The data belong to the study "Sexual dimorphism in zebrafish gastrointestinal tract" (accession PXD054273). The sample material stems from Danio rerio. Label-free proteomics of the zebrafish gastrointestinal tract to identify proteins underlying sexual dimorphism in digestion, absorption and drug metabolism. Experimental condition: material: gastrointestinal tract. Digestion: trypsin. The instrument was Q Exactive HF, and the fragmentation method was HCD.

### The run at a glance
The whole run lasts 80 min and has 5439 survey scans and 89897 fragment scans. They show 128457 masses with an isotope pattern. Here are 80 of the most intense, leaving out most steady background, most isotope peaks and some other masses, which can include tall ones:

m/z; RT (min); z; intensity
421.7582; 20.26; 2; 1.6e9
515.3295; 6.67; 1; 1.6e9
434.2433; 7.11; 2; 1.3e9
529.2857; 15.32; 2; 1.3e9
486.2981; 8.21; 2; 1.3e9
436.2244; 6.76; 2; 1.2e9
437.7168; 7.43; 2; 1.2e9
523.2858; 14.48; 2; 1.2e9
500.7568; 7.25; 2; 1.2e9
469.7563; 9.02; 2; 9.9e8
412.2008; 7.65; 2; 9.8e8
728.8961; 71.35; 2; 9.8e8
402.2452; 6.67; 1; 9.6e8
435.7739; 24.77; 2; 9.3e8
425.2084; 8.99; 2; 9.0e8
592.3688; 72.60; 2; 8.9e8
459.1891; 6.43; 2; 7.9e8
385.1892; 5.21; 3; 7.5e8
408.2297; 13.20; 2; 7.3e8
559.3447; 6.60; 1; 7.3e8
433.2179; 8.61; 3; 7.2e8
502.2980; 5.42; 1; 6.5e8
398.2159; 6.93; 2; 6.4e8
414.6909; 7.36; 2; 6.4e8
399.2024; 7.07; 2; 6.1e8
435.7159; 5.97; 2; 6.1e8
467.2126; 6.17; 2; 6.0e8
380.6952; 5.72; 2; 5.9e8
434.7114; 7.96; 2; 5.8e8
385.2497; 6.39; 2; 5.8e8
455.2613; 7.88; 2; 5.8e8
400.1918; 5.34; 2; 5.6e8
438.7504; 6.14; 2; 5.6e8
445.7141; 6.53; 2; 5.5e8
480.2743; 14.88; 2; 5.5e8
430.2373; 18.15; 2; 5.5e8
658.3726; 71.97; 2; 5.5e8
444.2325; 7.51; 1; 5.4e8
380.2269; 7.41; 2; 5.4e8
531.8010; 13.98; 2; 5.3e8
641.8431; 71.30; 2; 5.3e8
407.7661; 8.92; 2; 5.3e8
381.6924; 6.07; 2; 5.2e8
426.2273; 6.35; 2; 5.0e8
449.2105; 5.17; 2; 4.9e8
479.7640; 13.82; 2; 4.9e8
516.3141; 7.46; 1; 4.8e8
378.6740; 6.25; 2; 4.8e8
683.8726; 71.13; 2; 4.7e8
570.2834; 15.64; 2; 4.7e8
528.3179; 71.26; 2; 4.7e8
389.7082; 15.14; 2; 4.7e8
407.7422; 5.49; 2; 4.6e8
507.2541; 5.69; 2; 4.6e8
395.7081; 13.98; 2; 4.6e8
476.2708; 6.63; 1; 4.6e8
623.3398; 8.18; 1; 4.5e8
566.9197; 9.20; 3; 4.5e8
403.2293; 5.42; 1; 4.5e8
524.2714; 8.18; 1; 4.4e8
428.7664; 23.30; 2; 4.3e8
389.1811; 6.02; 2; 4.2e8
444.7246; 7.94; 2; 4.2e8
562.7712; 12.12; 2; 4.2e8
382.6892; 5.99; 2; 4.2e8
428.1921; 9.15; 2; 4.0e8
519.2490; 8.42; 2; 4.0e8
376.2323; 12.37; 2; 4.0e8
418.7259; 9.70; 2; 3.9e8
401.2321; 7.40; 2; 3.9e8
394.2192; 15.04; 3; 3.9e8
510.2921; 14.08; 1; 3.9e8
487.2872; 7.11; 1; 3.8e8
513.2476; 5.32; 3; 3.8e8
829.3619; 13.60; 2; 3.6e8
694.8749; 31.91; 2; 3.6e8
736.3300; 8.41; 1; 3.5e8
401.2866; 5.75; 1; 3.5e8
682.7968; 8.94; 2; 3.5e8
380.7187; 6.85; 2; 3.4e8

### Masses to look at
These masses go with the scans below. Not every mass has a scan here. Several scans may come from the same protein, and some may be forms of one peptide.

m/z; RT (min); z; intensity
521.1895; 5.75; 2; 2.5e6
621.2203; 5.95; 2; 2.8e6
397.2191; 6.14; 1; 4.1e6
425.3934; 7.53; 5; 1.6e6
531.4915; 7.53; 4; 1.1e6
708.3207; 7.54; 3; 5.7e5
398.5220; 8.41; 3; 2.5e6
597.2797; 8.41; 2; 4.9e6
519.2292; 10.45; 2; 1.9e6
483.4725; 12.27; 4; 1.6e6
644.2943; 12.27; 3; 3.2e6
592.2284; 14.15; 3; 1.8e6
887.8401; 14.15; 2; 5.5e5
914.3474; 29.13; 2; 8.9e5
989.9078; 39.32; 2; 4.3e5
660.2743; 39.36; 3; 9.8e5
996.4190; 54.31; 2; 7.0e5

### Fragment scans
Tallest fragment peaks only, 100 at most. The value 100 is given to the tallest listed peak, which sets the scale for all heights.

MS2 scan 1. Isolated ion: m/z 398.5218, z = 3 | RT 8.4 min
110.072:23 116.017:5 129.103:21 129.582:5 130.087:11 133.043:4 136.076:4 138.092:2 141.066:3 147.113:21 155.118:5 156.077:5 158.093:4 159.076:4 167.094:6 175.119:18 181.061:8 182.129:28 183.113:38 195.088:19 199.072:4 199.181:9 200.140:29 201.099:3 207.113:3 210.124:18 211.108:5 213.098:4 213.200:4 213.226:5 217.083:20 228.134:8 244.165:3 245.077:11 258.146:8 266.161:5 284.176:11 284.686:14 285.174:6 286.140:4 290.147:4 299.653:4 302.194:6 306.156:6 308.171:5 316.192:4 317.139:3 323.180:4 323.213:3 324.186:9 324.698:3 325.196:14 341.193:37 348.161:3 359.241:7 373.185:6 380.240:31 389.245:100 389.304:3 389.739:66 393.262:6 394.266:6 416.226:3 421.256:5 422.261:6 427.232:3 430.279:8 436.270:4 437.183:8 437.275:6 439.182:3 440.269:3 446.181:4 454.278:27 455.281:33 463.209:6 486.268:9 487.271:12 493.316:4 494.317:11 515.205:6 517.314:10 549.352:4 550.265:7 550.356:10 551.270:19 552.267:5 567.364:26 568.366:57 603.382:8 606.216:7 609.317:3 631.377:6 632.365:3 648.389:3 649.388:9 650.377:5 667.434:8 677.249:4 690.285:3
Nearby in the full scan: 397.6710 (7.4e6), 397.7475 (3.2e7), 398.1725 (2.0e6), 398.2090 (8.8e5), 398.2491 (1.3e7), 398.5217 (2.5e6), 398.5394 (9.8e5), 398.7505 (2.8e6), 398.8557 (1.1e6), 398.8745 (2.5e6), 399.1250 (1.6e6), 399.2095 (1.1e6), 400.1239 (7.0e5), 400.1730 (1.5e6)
Ion assignments:
y1+: 175.119
y3+: 359.241
y4+: 430.279
y5+: 517.314
b2+: 317.139
b2++: 159.076
b3+: 446.181
b4+: 606.216
b5+: 677.249
y1-NH3+: 158.093
immonium C(cam): 133.043
Peptide call: RC[Carbamidomethyl]EC[Carbamidomethyl]ASAALR (90%)

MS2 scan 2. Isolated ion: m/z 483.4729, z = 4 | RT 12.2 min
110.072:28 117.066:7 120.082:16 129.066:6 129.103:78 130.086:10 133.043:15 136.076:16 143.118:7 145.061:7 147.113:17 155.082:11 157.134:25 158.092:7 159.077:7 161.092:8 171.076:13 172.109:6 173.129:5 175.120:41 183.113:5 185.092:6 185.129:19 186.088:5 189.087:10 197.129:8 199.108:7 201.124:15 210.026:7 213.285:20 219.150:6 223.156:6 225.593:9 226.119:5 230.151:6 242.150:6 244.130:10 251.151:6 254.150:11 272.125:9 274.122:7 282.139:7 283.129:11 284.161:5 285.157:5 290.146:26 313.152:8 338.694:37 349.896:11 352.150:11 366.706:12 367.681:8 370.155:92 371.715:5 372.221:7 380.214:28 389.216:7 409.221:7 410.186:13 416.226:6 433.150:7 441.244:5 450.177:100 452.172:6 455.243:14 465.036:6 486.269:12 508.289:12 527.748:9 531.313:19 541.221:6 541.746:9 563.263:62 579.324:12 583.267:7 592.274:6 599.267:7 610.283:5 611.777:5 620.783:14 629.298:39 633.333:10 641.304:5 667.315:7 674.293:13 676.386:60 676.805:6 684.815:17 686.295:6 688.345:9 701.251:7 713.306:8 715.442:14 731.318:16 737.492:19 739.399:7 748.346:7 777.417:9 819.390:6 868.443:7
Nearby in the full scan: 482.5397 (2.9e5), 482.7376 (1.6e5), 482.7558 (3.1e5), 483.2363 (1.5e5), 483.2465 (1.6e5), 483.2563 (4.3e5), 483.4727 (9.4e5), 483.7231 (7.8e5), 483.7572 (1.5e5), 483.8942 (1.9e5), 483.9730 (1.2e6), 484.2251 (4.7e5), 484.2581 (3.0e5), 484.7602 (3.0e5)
Ion assignments:
y1+: 175.120
y2+: 290.146
y3+: 450.177
y3++: 225.593
y4+: 563.263
y6+: 748.346
b2+: 145.061
b3+: 244.130
b5+: 541.221
b6+: 701.251
b10++: 541.746
b11++: 592.274
b12++: 620.783
b13++: 684.815
y1-NH3+: 158.092
y3-NH3+: 433.150
y5-NH3+: 674.293
y6-NH3+: 731.318
b3-H2O+: 226.119
b11-H2O++: 583.267
b12-H2O++: 611.777
a2+: 117.066
int(PGV): 254.150
immonium H: 110.072
immonium C(cam): 133.043
Peptide call: SGVC[Carbamidomethyl]HC[Carbamidomethyl]KPGVTGQLC[Carbamidomethyl]DR (99%)

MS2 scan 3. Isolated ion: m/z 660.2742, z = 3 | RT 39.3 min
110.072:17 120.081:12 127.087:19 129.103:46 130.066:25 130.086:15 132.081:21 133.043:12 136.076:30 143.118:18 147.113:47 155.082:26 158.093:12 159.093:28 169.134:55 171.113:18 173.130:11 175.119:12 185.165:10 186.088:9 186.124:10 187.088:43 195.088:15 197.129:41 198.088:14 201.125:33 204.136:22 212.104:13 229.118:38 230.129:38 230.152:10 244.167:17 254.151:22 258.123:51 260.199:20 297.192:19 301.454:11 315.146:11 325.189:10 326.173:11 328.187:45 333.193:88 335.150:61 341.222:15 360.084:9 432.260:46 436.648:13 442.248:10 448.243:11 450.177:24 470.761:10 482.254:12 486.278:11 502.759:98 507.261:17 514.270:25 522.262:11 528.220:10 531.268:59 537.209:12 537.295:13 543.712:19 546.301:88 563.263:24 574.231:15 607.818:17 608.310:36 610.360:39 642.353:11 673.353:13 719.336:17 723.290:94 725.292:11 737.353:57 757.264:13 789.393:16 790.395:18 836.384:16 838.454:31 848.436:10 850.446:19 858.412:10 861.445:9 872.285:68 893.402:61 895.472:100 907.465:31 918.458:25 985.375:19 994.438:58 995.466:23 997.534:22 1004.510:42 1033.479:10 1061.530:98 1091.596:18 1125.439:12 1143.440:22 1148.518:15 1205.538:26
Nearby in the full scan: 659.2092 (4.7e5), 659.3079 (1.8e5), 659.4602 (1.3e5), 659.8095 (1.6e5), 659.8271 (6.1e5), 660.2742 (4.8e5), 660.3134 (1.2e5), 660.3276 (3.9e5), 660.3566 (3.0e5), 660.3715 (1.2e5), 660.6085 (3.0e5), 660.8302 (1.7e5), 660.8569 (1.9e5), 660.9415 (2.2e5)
Ion assignments:
y1+: 175.119
y2+: 335.150
y3+: 450.177
y4+: 563.263
y5+: 723.290
y6+: 836.384
y7+: 893.402
y8+: 994.438
b2+: 195.088
b7+: 757.264
b8+: 872.285
b8++: 436.648
b9+: 985.375
b10++: 543.712
b11+: 1143.440
y1-NH3+: 158.093
y10-NH3+: 1205.538
b11-H2O+: 1125.439
immonium H: 110.072
immonium C(cam): 133.043
Peptide call: GHADSC[Carbamidomethyl]EDITGIC[Carbamidomethyl]IDC[Carbamidomethyl]R (99%)

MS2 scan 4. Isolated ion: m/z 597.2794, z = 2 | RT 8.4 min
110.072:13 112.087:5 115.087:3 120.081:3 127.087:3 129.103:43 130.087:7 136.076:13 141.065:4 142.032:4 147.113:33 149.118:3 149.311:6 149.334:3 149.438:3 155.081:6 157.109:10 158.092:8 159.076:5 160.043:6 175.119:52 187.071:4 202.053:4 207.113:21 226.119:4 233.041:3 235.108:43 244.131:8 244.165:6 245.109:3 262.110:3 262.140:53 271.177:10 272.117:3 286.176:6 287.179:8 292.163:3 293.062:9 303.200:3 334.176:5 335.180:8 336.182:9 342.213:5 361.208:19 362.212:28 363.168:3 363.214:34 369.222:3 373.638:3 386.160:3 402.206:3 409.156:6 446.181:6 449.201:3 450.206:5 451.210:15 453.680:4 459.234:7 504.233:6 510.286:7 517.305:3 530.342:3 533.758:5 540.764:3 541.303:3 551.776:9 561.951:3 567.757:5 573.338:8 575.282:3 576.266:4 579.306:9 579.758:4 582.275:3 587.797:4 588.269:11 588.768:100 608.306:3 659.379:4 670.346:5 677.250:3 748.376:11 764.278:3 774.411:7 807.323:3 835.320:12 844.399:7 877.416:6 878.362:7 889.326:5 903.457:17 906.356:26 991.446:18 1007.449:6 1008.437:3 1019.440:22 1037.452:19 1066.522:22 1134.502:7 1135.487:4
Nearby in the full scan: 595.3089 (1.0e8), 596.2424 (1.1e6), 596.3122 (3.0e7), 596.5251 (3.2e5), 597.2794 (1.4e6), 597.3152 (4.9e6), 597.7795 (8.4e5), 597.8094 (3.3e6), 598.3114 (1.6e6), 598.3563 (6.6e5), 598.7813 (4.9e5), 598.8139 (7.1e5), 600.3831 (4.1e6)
Same neutral mass as scan 1, in a different charge state and at about the same time. Recurring here: scan 1's b3+, b5+, y1+ and y5+.
Ion assignments:
y1+: 175.119
y5+: 517.305
y7+: 748.376
y8+: 877.416
y9+: 1037.452
b3+: 446.181
b5+: 677.250
b6+: 764.278
b7+: 835.320
b8+: 906.356
b8++: 453.680
b9+: 1019.440
y1-H2O+: 157.109
y1-NH3+: 158.092
y2-NH3+: 271.177
y3-NH3+: 342.213
b6-H2O++: 373.638
b7-H2O++: 409.156
b8-NH3+: 889.326
a7+: 807.323
a8+: 878.362
a9+: 991.446
precursor-H2O++: 588.269
precursor-NH3++: 588.768
immonium R-NH3: 112.087
Peptide call: RC[Carbamidomethyl]EC[Carbamidomethyl]ASAALR (99%)

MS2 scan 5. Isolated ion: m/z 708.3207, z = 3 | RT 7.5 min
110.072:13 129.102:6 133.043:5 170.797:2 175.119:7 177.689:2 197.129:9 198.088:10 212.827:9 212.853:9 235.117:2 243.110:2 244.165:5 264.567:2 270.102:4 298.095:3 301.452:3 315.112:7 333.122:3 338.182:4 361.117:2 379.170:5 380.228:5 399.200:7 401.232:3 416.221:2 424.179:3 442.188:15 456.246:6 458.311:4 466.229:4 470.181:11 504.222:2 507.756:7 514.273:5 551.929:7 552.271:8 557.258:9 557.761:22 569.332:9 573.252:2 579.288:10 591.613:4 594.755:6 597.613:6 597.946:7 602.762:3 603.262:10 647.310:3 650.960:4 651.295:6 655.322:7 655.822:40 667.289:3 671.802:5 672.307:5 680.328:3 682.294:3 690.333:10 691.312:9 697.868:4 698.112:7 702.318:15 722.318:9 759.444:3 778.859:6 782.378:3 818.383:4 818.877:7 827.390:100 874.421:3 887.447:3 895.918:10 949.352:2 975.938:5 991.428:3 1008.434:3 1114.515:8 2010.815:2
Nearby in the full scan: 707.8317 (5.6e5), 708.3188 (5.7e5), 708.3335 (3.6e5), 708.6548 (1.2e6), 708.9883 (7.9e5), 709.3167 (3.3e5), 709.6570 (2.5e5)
Ion assignments:
y1+: 175.119
y6+: 514.273
y11++: 603.262
y12++: 671.802
y13++: 722.318
y14++: 778.859
y15++: 827.390
y16++: 895.918
y16+++: 597.613
y17++: 975.938
y17+++: 650.960
b3+: 333.122
b4+: 470.181
b6+: 680.328
y11-NH3++: 594.755
y15-H2O++: 818.383
y15-NH3++: 818.877
b3-H2O+: 315.112
a4+: 442.188
precursor-H2O+++: 702.318
int(GAGG): 243.110
immonium H: 110.072
immonium C(cam): 133.043
y16+++ isotope: 597.946
y17+++ isotope: 651.295
y12++ isotope: 672.307
Peptide call: ATC[Carbamidomethyl]HPLTHSC[Carbamidomethyl]QC[Carbamidomethyl]RPGAGGR (99%)

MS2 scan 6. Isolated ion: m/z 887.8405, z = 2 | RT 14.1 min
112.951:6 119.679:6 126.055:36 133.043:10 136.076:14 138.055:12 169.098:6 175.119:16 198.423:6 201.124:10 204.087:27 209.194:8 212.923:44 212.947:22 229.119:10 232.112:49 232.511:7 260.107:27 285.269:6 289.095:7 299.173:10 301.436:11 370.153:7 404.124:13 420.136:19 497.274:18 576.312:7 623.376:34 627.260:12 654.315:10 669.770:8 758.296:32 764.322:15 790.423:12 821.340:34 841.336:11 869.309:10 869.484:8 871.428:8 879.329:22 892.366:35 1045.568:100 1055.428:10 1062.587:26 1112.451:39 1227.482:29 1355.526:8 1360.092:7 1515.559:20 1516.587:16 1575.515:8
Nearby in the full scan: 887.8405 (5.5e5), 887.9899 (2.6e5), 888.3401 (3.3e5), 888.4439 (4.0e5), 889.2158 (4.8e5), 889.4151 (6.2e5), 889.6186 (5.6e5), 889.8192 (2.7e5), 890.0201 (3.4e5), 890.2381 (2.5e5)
Ion assignments:
y1+: 175.119
y4+: 627.260
y5+: 764.322
y6+: 821.340
y7+: 892.366
y8+: 1055.428
y9+: 1112.451
y10+: 1227.482
y11+: 1355.526
y12+: 1515.559
y12++: 758.296
b2+: 260.107
b3+: 420.136
y11-NH3++: 669.770
a1+: 133.043
a2+: 232.112
precursor-NH3++: 879.329
int(C[Carbamidomethyl]Q): 289.095
int(C[Carbamidomethyl]QD): 404.124
immonium Y: 136.076
Peptide call: C[Carbamidomethyl]VC[Carbamidomethyl]QDGYAGHYC[Carbamidomethyl]ER (99%)

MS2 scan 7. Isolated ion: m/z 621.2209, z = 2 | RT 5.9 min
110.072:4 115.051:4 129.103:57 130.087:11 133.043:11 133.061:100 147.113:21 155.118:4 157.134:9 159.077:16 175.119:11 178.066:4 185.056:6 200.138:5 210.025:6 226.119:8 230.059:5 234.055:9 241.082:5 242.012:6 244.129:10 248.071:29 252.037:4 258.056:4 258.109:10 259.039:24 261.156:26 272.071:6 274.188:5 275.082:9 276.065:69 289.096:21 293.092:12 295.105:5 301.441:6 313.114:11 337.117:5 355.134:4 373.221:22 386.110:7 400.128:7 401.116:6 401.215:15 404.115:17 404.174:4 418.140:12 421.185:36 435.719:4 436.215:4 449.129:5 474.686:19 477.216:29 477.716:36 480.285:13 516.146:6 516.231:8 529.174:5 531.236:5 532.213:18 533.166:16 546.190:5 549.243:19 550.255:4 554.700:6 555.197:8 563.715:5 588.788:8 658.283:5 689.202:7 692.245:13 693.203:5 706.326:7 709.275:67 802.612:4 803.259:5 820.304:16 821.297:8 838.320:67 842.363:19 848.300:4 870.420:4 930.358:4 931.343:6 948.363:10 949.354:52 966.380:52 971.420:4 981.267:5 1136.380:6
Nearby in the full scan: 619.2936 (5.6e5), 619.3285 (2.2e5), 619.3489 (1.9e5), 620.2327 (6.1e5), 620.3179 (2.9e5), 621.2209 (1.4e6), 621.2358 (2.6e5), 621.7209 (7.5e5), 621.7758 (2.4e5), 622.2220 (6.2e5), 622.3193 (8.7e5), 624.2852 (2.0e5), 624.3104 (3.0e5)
Ion assignments:
y1+: 147.113
y2+: 261.156
y3+: 421.185
y4+: 549.243
y5+: 709.275
y6+: 838.320
y7+: 966.380
y8++: 563.715
b2+: 276.065
b4+: 533.166
b5+: 693.203
y1-H2O+: 129.103
y1-NH3+: 130.087
y2-NH3+: 244.129
y4-H2O+: 531.236
y4-NH3+: 532.213
y5-NH3+: 692.245
y6-H2O+: 820.304
y6-NH3+: 821.297
y7-H2O+: 948.363
y7-NH3+: 949.354
y7-H2O++: 474.686
y8-H2O++: 554.700
y8-NH3++: 555.197
b2-H2O+: 258.056
b3-H2O+: 386.110
b4-NH3+: 516.146
a2+: 248.071
int(QE): 258.109
int(C[Carbamidomethyl]N): 275.082
int(C[Carbamidomethyl]Q): 289.096
int(C[Carbamidomethyl]QE-H2O): 400.128
int(C[Carbamidomethyl]QE): 418.140
int(C[Carbamidomethyl]QC[Carbamidomethyl]): 449.129
immonium C(cam): 133.043
Peptide call: DC[Carbamidomethyl]QEC[Carbamidomethyl]QC[Carbamidomethyl]NK (99%)

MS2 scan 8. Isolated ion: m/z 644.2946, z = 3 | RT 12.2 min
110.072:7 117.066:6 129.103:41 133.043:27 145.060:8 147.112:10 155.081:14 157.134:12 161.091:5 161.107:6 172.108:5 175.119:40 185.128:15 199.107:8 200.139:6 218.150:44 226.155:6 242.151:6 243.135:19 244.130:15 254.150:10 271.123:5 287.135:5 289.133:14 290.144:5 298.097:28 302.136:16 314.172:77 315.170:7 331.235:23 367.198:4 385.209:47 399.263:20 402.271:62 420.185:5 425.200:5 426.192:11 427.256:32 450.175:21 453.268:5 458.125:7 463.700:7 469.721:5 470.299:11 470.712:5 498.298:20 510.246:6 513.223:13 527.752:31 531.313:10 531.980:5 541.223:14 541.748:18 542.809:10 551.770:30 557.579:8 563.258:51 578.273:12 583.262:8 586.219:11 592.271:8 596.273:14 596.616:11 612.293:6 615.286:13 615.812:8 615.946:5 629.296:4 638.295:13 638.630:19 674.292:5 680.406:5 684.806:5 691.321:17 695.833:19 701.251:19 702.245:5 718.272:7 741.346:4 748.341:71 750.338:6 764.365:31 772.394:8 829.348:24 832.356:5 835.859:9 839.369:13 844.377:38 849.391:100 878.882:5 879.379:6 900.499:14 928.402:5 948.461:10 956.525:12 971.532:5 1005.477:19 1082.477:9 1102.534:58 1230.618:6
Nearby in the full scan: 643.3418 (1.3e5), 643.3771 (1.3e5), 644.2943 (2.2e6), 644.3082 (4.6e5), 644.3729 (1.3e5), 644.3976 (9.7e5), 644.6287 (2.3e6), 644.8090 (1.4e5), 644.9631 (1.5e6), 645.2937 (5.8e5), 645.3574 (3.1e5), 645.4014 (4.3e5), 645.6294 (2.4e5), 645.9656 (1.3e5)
Same neutral mass as scan 2, in a different charge state and at about the same time. Shared peaks include that scan's b10++, b11++, b13++, y1+, y2+, y3+, y4+ and y6+.
Ion assignments:
y1+: 175.119
y2+: 290.144
y3+: 450.175
y4+: 563.258
y5+: 691.321
y6+: 748.341
y7+: 849.391
y7++: 425.200
y8+: 948.461
y9+: 1005.477
y10+: 1102.534
y10++: 551.770
y11+: 1230.618
y11++: 615.812
y12++: 695.833
y13++: 764.365
y14++: 844.377
y15+++: 596.273
y16+++: 615.286
b2+: 145.060
b3+: 244.130
b5+: 541.223
b6+: 701.251
b7+: 829.348
b8++: 463.700
b10+: 1082.477
b10++: 541.748
b11++: 592.271
b13++: 684.806
b14++: 741.346
b16++: 878.882
y5-NH3+: 674.292
y7-NH3+: 832.356
y14-NH3++: 835.859
b11-H2O++: 583.262
a2+: 117.066
a5+: 513.223
precursor-H2O+++: 638.295
precursor-NH3+++: 638.630
int(PG): 155.081
int(KP): 226.155
int(QL): 242.151
int(PGV): 254.150
int(TGQ): 287.135
int(C[Carbamidomethyl]K): 289.133
int(C[Carbamidomethyl]H): 298.097
int(HC[Carbamidomethyl]K): 426.192
int(C[Carbamidomethyl]HC[Carbamidomethyl]): 458.125
int(C[Carbamidomethyl]HC[Carbamidomethyl]K): 586.219
immonium H: 110.072
immonium C(cam): 133.043
b16++ isotope: 879.379
Peptide call: SGVC[Carbamidomethyl]HC[Carbamidomethyl]KPGVTGQLC[Carbamidomethyl]DR (99%)

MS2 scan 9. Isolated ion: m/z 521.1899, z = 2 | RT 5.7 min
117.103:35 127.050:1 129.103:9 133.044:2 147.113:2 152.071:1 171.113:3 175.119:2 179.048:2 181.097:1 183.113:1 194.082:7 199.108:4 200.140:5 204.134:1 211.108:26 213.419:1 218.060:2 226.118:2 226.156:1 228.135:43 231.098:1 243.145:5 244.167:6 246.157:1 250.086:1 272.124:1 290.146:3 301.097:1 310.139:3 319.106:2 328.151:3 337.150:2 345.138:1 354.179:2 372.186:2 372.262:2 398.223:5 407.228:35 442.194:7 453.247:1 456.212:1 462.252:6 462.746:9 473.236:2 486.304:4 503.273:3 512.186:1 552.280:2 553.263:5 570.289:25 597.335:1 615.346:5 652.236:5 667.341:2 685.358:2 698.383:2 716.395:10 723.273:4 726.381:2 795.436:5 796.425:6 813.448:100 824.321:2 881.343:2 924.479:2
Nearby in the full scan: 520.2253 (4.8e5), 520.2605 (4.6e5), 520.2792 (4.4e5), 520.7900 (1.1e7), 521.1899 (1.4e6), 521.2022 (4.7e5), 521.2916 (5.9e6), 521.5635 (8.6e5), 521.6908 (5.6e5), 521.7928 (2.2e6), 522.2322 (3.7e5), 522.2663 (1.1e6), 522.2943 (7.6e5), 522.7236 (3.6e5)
Ion assignments:
y1+: 175.119
y2+: 290.146
y5+: 652.236
y6+: 723.273
y7+: 824.321
y8+: 881.343
b2+: 218.060
b3+: 319.106
b3-H2O+: 301.097
a1+: 133.044
precursor-H2O++: 512.186
Peptide call: C[Carbamidomethyl]GTASC[Carbamidomethyl]DDR (90%)

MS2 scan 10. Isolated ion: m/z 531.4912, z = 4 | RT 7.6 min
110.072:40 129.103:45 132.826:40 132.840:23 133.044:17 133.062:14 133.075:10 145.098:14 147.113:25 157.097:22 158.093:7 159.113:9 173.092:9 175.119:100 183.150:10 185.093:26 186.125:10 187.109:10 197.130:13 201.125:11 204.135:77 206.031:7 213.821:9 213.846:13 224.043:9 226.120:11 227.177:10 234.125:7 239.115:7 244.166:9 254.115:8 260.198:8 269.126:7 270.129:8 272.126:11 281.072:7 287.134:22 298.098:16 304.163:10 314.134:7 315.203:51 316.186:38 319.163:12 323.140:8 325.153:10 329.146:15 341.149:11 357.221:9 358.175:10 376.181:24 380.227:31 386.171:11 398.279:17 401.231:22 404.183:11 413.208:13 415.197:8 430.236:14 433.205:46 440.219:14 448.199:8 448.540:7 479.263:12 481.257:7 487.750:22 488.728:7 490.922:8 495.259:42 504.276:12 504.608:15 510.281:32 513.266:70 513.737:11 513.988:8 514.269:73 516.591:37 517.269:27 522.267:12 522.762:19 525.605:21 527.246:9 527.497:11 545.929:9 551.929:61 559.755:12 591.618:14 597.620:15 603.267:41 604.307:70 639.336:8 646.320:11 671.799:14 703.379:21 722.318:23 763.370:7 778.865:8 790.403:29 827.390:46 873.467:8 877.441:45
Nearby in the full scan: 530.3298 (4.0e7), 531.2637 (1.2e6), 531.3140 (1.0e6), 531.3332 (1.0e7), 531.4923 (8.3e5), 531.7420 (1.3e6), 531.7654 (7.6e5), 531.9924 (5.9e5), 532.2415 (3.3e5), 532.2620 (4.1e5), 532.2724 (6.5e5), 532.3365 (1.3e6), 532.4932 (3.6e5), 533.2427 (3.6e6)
Same neutral mass as scan 5, in a different charge state and at about the same time. Shared peaks include that scan's y1+, y6+, y11++, y12++, y13++, y14++, y15++ and y16+++.
Ion assignments:
y1+: 175.119
y6+: 514.269
y10++: 559.755
y11++: 603.267
y12++: 671.799
y12+++: 448.199
y13++: 722.318
y14++: 778.865
y15++: 827.390
y15+++: 551.929
y16+++: 597.620
y18++++: 513.737
b2+: 173.092
y1-NH3+: 158.093
a2+: 145.098
int(PGA): 226.120
immonium H: 110.072
immonium C(cam): 133.044
y18++++ isotope: 513.988
Peptide call: ATC[Carbamidomethyl]HPLTHSC[Carbamidomethyl]QC[Carbamidomethyl]RPGAGGR (99%)

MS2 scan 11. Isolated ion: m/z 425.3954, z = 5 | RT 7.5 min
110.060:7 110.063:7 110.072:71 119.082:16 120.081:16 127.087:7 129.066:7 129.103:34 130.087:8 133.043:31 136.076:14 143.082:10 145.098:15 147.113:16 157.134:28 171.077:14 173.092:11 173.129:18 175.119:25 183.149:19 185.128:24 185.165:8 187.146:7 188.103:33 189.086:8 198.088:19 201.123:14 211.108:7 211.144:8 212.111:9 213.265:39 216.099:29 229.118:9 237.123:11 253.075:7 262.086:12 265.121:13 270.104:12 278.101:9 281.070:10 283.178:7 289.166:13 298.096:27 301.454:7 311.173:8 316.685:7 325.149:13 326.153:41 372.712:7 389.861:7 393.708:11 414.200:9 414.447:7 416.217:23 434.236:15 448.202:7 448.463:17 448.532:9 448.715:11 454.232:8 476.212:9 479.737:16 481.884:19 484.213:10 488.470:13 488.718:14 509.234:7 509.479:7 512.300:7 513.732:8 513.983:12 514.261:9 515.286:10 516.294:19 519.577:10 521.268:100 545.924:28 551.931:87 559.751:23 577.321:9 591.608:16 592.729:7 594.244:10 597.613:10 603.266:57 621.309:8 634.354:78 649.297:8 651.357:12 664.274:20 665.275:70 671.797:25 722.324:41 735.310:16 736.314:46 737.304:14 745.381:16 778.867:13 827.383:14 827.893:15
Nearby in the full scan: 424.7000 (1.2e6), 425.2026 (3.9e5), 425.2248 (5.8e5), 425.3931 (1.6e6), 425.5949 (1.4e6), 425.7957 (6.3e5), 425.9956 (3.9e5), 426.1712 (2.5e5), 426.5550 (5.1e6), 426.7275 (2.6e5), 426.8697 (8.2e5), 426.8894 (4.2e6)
The same neutral mass as scan 5, in a different charge state and at about the same time. The peaks in common include scan 5's y1+, y11++, y12++, y13++, y14++, y15++ and y16+++.
Ion assignments:
y1+: 175.119
y3+: 289.166
y9++: 479.737
y10++: 559.751
y11++: 603.266
y12++: 671.797
y12+++: 448.202
y13++: 722.324
y13+++: 481.884
y14++: 778.867
y14+++: 519.577
y15++: 827.383
y15+++: 551.931
y16+++: 597.613
b2+: 173.092
a2+: 145.098
immonium H: 110.072
immonium C(cam): 133.043
y12+++ isotope: 448.532
Peptide call: ATC[Carbamidomethyl]HPLTHSC[Carbamidomethyl]QC[Carbamidomethyl]RPGAGGR (99%)

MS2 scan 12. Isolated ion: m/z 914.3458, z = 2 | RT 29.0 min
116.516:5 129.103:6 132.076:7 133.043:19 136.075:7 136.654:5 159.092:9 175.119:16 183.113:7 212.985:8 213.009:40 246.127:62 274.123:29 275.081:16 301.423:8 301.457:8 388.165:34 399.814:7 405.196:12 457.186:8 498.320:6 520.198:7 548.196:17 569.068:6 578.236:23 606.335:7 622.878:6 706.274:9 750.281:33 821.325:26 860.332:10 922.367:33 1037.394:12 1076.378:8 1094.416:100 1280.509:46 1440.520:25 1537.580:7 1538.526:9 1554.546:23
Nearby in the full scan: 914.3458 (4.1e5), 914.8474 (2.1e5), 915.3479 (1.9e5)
Ion assignments:
y1+: 175.119
y4+: 578.236
y6+: 750.281
y7+: 821.325
y8+: 922.367
y9+: 1037.394
y10+: 1094.416
y11+: 1280.509
y12+: 1440.520
y13+: 1554.546
b2+: 274.123
b3+: 388.165
b4+: 548.196
a1+: 133.043
a2+: 246.127
a4+: 520.198
int(NC[Carbamidomethyl]): 275.081
immonium W: 159.092
Peptide call: C[Carbamidomethyl]LNC[Carbamidomethyl]WGDTAGDNC[Carbamidomethyl]ER (99%)

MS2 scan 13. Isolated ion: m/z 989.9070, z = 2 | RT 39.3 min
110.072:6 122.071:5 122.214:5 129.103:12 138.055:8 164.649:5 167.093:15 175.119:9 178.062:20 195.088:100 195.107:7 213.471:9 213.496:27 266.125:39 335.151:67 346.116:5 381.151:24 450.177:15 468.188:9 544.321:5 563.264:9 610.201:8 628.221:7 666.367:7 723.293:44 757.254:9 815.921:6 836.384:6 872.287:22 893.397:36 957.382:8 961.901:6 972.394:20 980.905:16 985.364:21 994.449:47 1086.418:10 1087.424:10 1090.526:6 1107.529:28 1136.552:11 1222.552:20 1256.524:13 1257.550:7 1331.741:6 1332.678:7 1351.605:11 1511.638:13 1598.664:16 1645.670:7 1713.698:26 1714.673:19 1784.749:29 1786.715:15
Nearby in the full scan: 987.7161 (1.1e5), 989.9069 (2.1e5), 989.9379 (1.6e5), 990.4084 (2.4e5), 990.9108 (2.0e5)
Same neutral mass as scan 3, at another charge and at about the same time. Shared peaks include scan 3's y1+, y2+, y3+, y4+, y5+, y6+, y7+ and y8+.
Ion assignments:
y1+: 175.119
y2+: 335.151
y3+: 450.177
y4+: 563.264
y5+: 723.293
y6+: 836.384
y7+: 893.397
y8+: 994.449
y9+: 1107.529
y10+: 1222.552
y11+: 1351.605
y12+: 1511.638
y13+: 1598.664
y14+: 1713.698
y15+: 1784.749
b2+: 195.088
b3+: 266.125
b4+: 381.151
b5+: 468.188
b6+: 628.221
b7+: 757.254
b8+: 872.287
b9+: 985.364
b10+: 1086.418
b12+: 1256.524
b6-H2O+: 610.201
b16-H2O+: 1786.715
a2+: 167.093
a9+: 957.382
precursor-H2O++: 980.905
immonium H: 110.072
b10+ isotope: 1087.424
Peptide call: GHADSC[Carbamidomethyl]EDITGIC[Carbamidomethyl]IDC[Carbamidomethyl]R (99%)

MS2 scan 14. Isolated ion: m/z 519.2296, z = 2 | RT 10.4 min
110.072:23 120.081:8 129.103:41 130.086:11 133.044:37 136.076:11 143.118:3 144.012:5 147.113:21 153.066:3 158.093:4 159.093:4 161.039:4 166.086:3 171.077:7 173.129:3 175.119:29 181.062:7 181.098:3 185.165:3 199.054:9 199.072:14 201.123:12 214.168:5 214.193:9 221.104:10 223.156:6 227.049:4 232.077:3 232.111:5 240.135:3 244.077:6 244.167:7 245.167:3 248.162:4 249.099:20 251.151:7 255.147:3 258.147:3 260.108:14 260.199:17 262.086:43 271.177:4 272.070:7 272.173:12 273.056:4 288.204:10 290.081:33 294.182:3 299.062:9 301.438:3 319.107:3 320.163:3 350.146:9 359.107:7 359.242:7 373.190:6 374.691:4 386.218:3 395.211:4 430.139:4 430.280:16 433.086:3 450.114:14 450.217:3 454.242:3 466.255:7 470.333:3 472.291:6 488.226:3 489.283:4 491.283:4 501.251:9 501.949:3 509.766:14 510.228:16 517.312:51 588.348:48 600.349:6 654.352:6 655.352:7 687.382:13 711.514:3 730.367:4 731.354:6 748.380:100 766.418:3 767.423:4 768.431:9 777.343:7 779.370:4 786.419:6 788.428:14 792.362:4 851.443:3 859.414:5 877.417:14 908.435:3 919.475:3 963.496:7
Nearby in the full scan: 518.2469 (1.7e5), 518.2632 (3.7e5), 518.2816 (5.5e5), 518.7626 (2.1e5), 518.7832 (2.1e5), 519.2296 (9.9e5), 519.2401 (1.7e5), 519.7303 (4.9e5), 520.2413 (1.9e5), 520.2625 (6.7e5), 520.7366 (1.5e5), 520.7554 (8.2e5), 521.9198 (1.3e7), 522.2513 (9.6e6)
Against scan 1, the neutral mass is about 156.10 Da lighter. Shared peaks include that scan's y1+, y3+, y4+ and y5+. Shifted by that mass: that scan's b3+ to 290.081 (b2+ here), b4+ to 450.114 (b3+ here).
Ion assignments:
y1+: 175.119
y2+: 288.204
y3+: 359.242
y4+: 430.280
y5+: 517.312
y6+: 588.348
y7+: 748.380
y7++: 374.691
y8+: 877.417
b2+: 290.081
b3+: 450.114
y1-NH3+: 158.093
y2-NH3+: 271.177
y7-H2O+: 730.367
y7-NH3+: 731.354
y8-H2O+: 859.414
b2-H2O+: 272.070
a1+: 133.044
a2+: 262.086
precursor-H2O++: 510.228
int(C[Carbamidomethyl]A): 232.077
int(C[Carbamidomethyl]AS): 319.107
Peptide call: C[Carbamidomethyl]EC[Carbamidomethyl]ASAALR (99%)

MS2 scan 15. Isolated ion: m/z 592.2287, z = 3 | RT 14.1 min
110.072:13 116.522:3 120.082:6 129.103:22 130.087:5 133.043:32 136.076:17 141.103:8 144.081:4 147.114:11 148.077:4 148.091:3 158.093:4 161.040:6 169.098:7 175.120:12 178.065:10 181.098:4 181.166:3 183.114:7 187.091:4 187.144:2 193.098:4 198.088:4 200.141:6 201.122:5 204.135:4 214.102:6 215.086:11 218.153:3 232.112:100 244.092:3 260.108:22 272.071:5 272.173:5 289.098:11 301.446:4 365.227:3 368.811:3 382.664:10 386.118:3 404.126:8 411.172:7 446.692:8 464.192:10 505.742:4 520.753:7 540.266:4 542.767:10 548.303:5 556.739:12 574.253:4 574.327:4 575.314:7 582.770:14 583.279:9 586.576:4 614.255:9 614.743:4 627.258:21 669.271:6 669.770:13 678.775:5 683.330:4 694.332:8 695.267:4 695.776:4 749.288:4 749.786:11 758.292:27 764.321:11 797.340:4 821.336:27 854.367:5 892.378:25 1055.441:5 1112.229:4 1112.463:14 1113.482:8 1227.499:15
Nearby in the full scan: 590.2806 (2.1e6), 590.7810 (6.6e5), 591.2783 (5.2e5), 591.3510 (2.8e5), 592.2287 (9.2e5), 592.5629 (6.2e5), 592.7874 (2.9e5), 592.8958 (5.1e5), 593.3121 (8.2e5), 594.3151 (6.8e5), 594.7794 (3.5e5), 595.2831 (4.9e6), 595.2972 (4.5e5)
The same neutral mass as scan 6, at another charge and at about the same time. The peaks in common include that scan's y4+, y5+, y6+, y7+, y8+, y9+, y10+ and y12++.
Ion assignments:
y1+: 175.120
y3+: 464.192
y4+: 627.258
y5+: 764.321
y5++: 382.664
y6+: 821.336
y6++: 411.172
y7+: 892.378
y7++: 446.692
y8+: 1055.441
y9+: 1112.463
y9++: 556.739
y10+: 1227.499
y10++: 614.255
y12++: 758.292
b2+: 260.108
y1-NH3+: 158.093
y11-H2O++: 669.271
y11-NH3++: 669.770
y12-H2O++: 749.288
y12-NH3++: 749.786
a1+: 133.043
a2+: 232.112
int(QD): 244.092
int(C[Carbamidomethyl]Q): 289.098
int(C[Carbamidomethyl]QD): 404.126
immonium H: 110.072
immonium Y: 136.076
Peptide call: C[Carbamidomethyl]VC[Carbamidomethyl]QDGYAGHYC[Carbamidomethyl]ER (99%)

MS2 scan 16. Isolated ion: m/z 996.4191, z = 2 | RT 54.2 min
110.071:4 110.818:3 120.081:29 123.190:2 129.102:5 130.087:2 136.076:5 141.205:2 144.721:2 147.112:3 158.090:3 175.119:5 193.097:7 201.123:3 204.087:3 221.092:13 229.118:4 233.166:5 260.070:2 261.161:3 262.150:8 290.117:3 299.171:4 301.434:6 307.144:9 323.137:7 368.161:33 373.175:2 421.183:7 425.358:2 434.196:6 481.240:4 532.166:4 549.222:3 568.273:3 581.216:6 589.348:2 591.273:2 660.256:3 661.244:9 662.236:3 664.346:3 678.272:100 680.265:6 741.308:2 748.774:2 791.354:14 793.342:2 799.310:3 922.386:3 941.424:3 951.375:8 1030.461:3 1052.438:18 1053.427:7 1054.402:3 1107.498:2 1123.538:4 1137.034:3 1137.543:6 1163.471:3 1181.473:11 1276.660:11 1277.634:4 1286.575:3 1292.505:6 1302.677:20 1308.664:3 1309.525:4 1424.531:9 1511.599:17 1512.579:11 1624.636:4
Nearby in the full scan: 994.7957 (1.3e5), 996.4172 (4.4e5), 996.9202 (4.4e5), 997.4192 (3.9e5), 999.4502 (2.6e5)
Ion assignments:
y1+: 147.112
y2+: 307.144
y3+: 421.183
y4+: 581.216
y5+: 678.272
y6+: 791.354
y7+: 951.375
y8+: 1052.438
y9+: 1181.473
y10+: 1309.525
y12+: 1511.599
b2+: 221.092
b3+: 368.161
b4+: 481.240
b5+: 568.273
y1-H2O+: 129.102
y1-NH3+: 130.087
y2-NH3+: 290.117
y5-NH3+: 661.244
y9-H2O+: 1163.471
y10-NH3+: 1292.505
b7-H2O+: 793.342
b8-H2O+: 922.386
a2+: 193.097
int(LS): 201.123
int(FL-CO): 233.166
int(FL): 261.161
int(PC[Carbamidomethyl]NC[Carbamidomethyl]): 532.166
immonium F: 120.081
immonium Y: 136.076
Peptide call: GYFLSDQETC[Carbamidomethyl]LPC[Carbamidomethyl]NC[Carbamidomethyl]K (99%)

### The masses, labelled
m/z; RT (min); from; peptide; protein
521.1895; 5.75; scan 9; C[Carbamidomethyl]GTASC[Carbamidomethyl]DDR; lama4
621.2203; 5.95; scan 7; DC[Carbamidomethyl]QEC[Carbamidomethyl]QC[Carbamidomethyl]NK; lama4
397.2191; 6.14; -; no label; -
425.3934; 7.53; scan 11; ATC[Carbamidomethyl]HPLTHSC[Carbamidomethyl]QC[Carbamidomethyl]RPGAGGR; lama4
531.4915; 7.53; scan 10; ATC[Carbamidomethyl]HPLTHSC[Carbamidomethyl]QC[Carbamidomethyl]RPGAGGR; lama4
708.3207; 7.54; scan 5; ATC[Carbamidomethyl]HPLTHSC[Carbamidomethyl]QC[Carbamidomethyl]RPGAGGR; lama4
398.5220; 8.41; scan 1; RC[Carbamidomethyl]EC[Carbamidomethyl]ASAALR; lama4
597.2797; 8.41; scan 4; RC[Carbamidomethyl]EC[Carbamidomethyl]ASAALR; lama4
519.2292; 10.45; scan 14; C[Carbamidomethyl]EC[Carbamidomethyl]ASAALR; lama4
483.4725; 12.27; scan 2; SGVC[Carbamidomethyl]HC[Carbamidomethyl]KPGVTGQLC[Carbamidomethyl]DR; lama4
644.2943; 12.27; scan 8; SGVC[Carbamidomethyl]HC[Carbamidomethyl]KPGVTGQLC[Carbamidomethyl]DR; lama4
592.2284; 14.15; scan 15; C[Carbamidomethyl]VC[Carbamidomethyl]QDGYAGHYC[Carbamidomethyl]ER; lama4
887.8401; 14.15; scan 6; C[Carbamidomethyl]VC[Carbamidomethyl]QDGYAGHYC[Carbamidomethyl]ER; lama4
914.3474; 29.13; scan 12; C[Carbamidomethyl]LNC[Carbamidomethyl]WGDTAGDNC[Carbamidomethyl]ER; lama4
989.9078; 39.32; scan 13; GHADSC[Carbamidomethyl]EDITGIC[Carbamidomethyl]IDC[Carbamidomethyl]R; lama4
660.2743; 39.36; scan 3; GHADSC[Carbamidomethyl]EDITGIC[Carbamidomethyl]IDC[Carbamidomethyl]R; lama4
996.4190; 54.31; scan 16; GYFLSDQETC[Carbamidomethyl]LPC[Carbamidomethyl]NC[Carbamidomethyl]K; lama4

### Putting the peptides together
- Scans 1, 2, 3, 4, 5, 6, 7, 8, 9, 10, 11, 12, 13, 14, 15 and 16: 10 peptides of Laminin alpha 4 (lama4, Q2TJF5). These scans cover residues 37-69, 123-136, 177-191, 205-239 and 255-283 of its 1871 residues.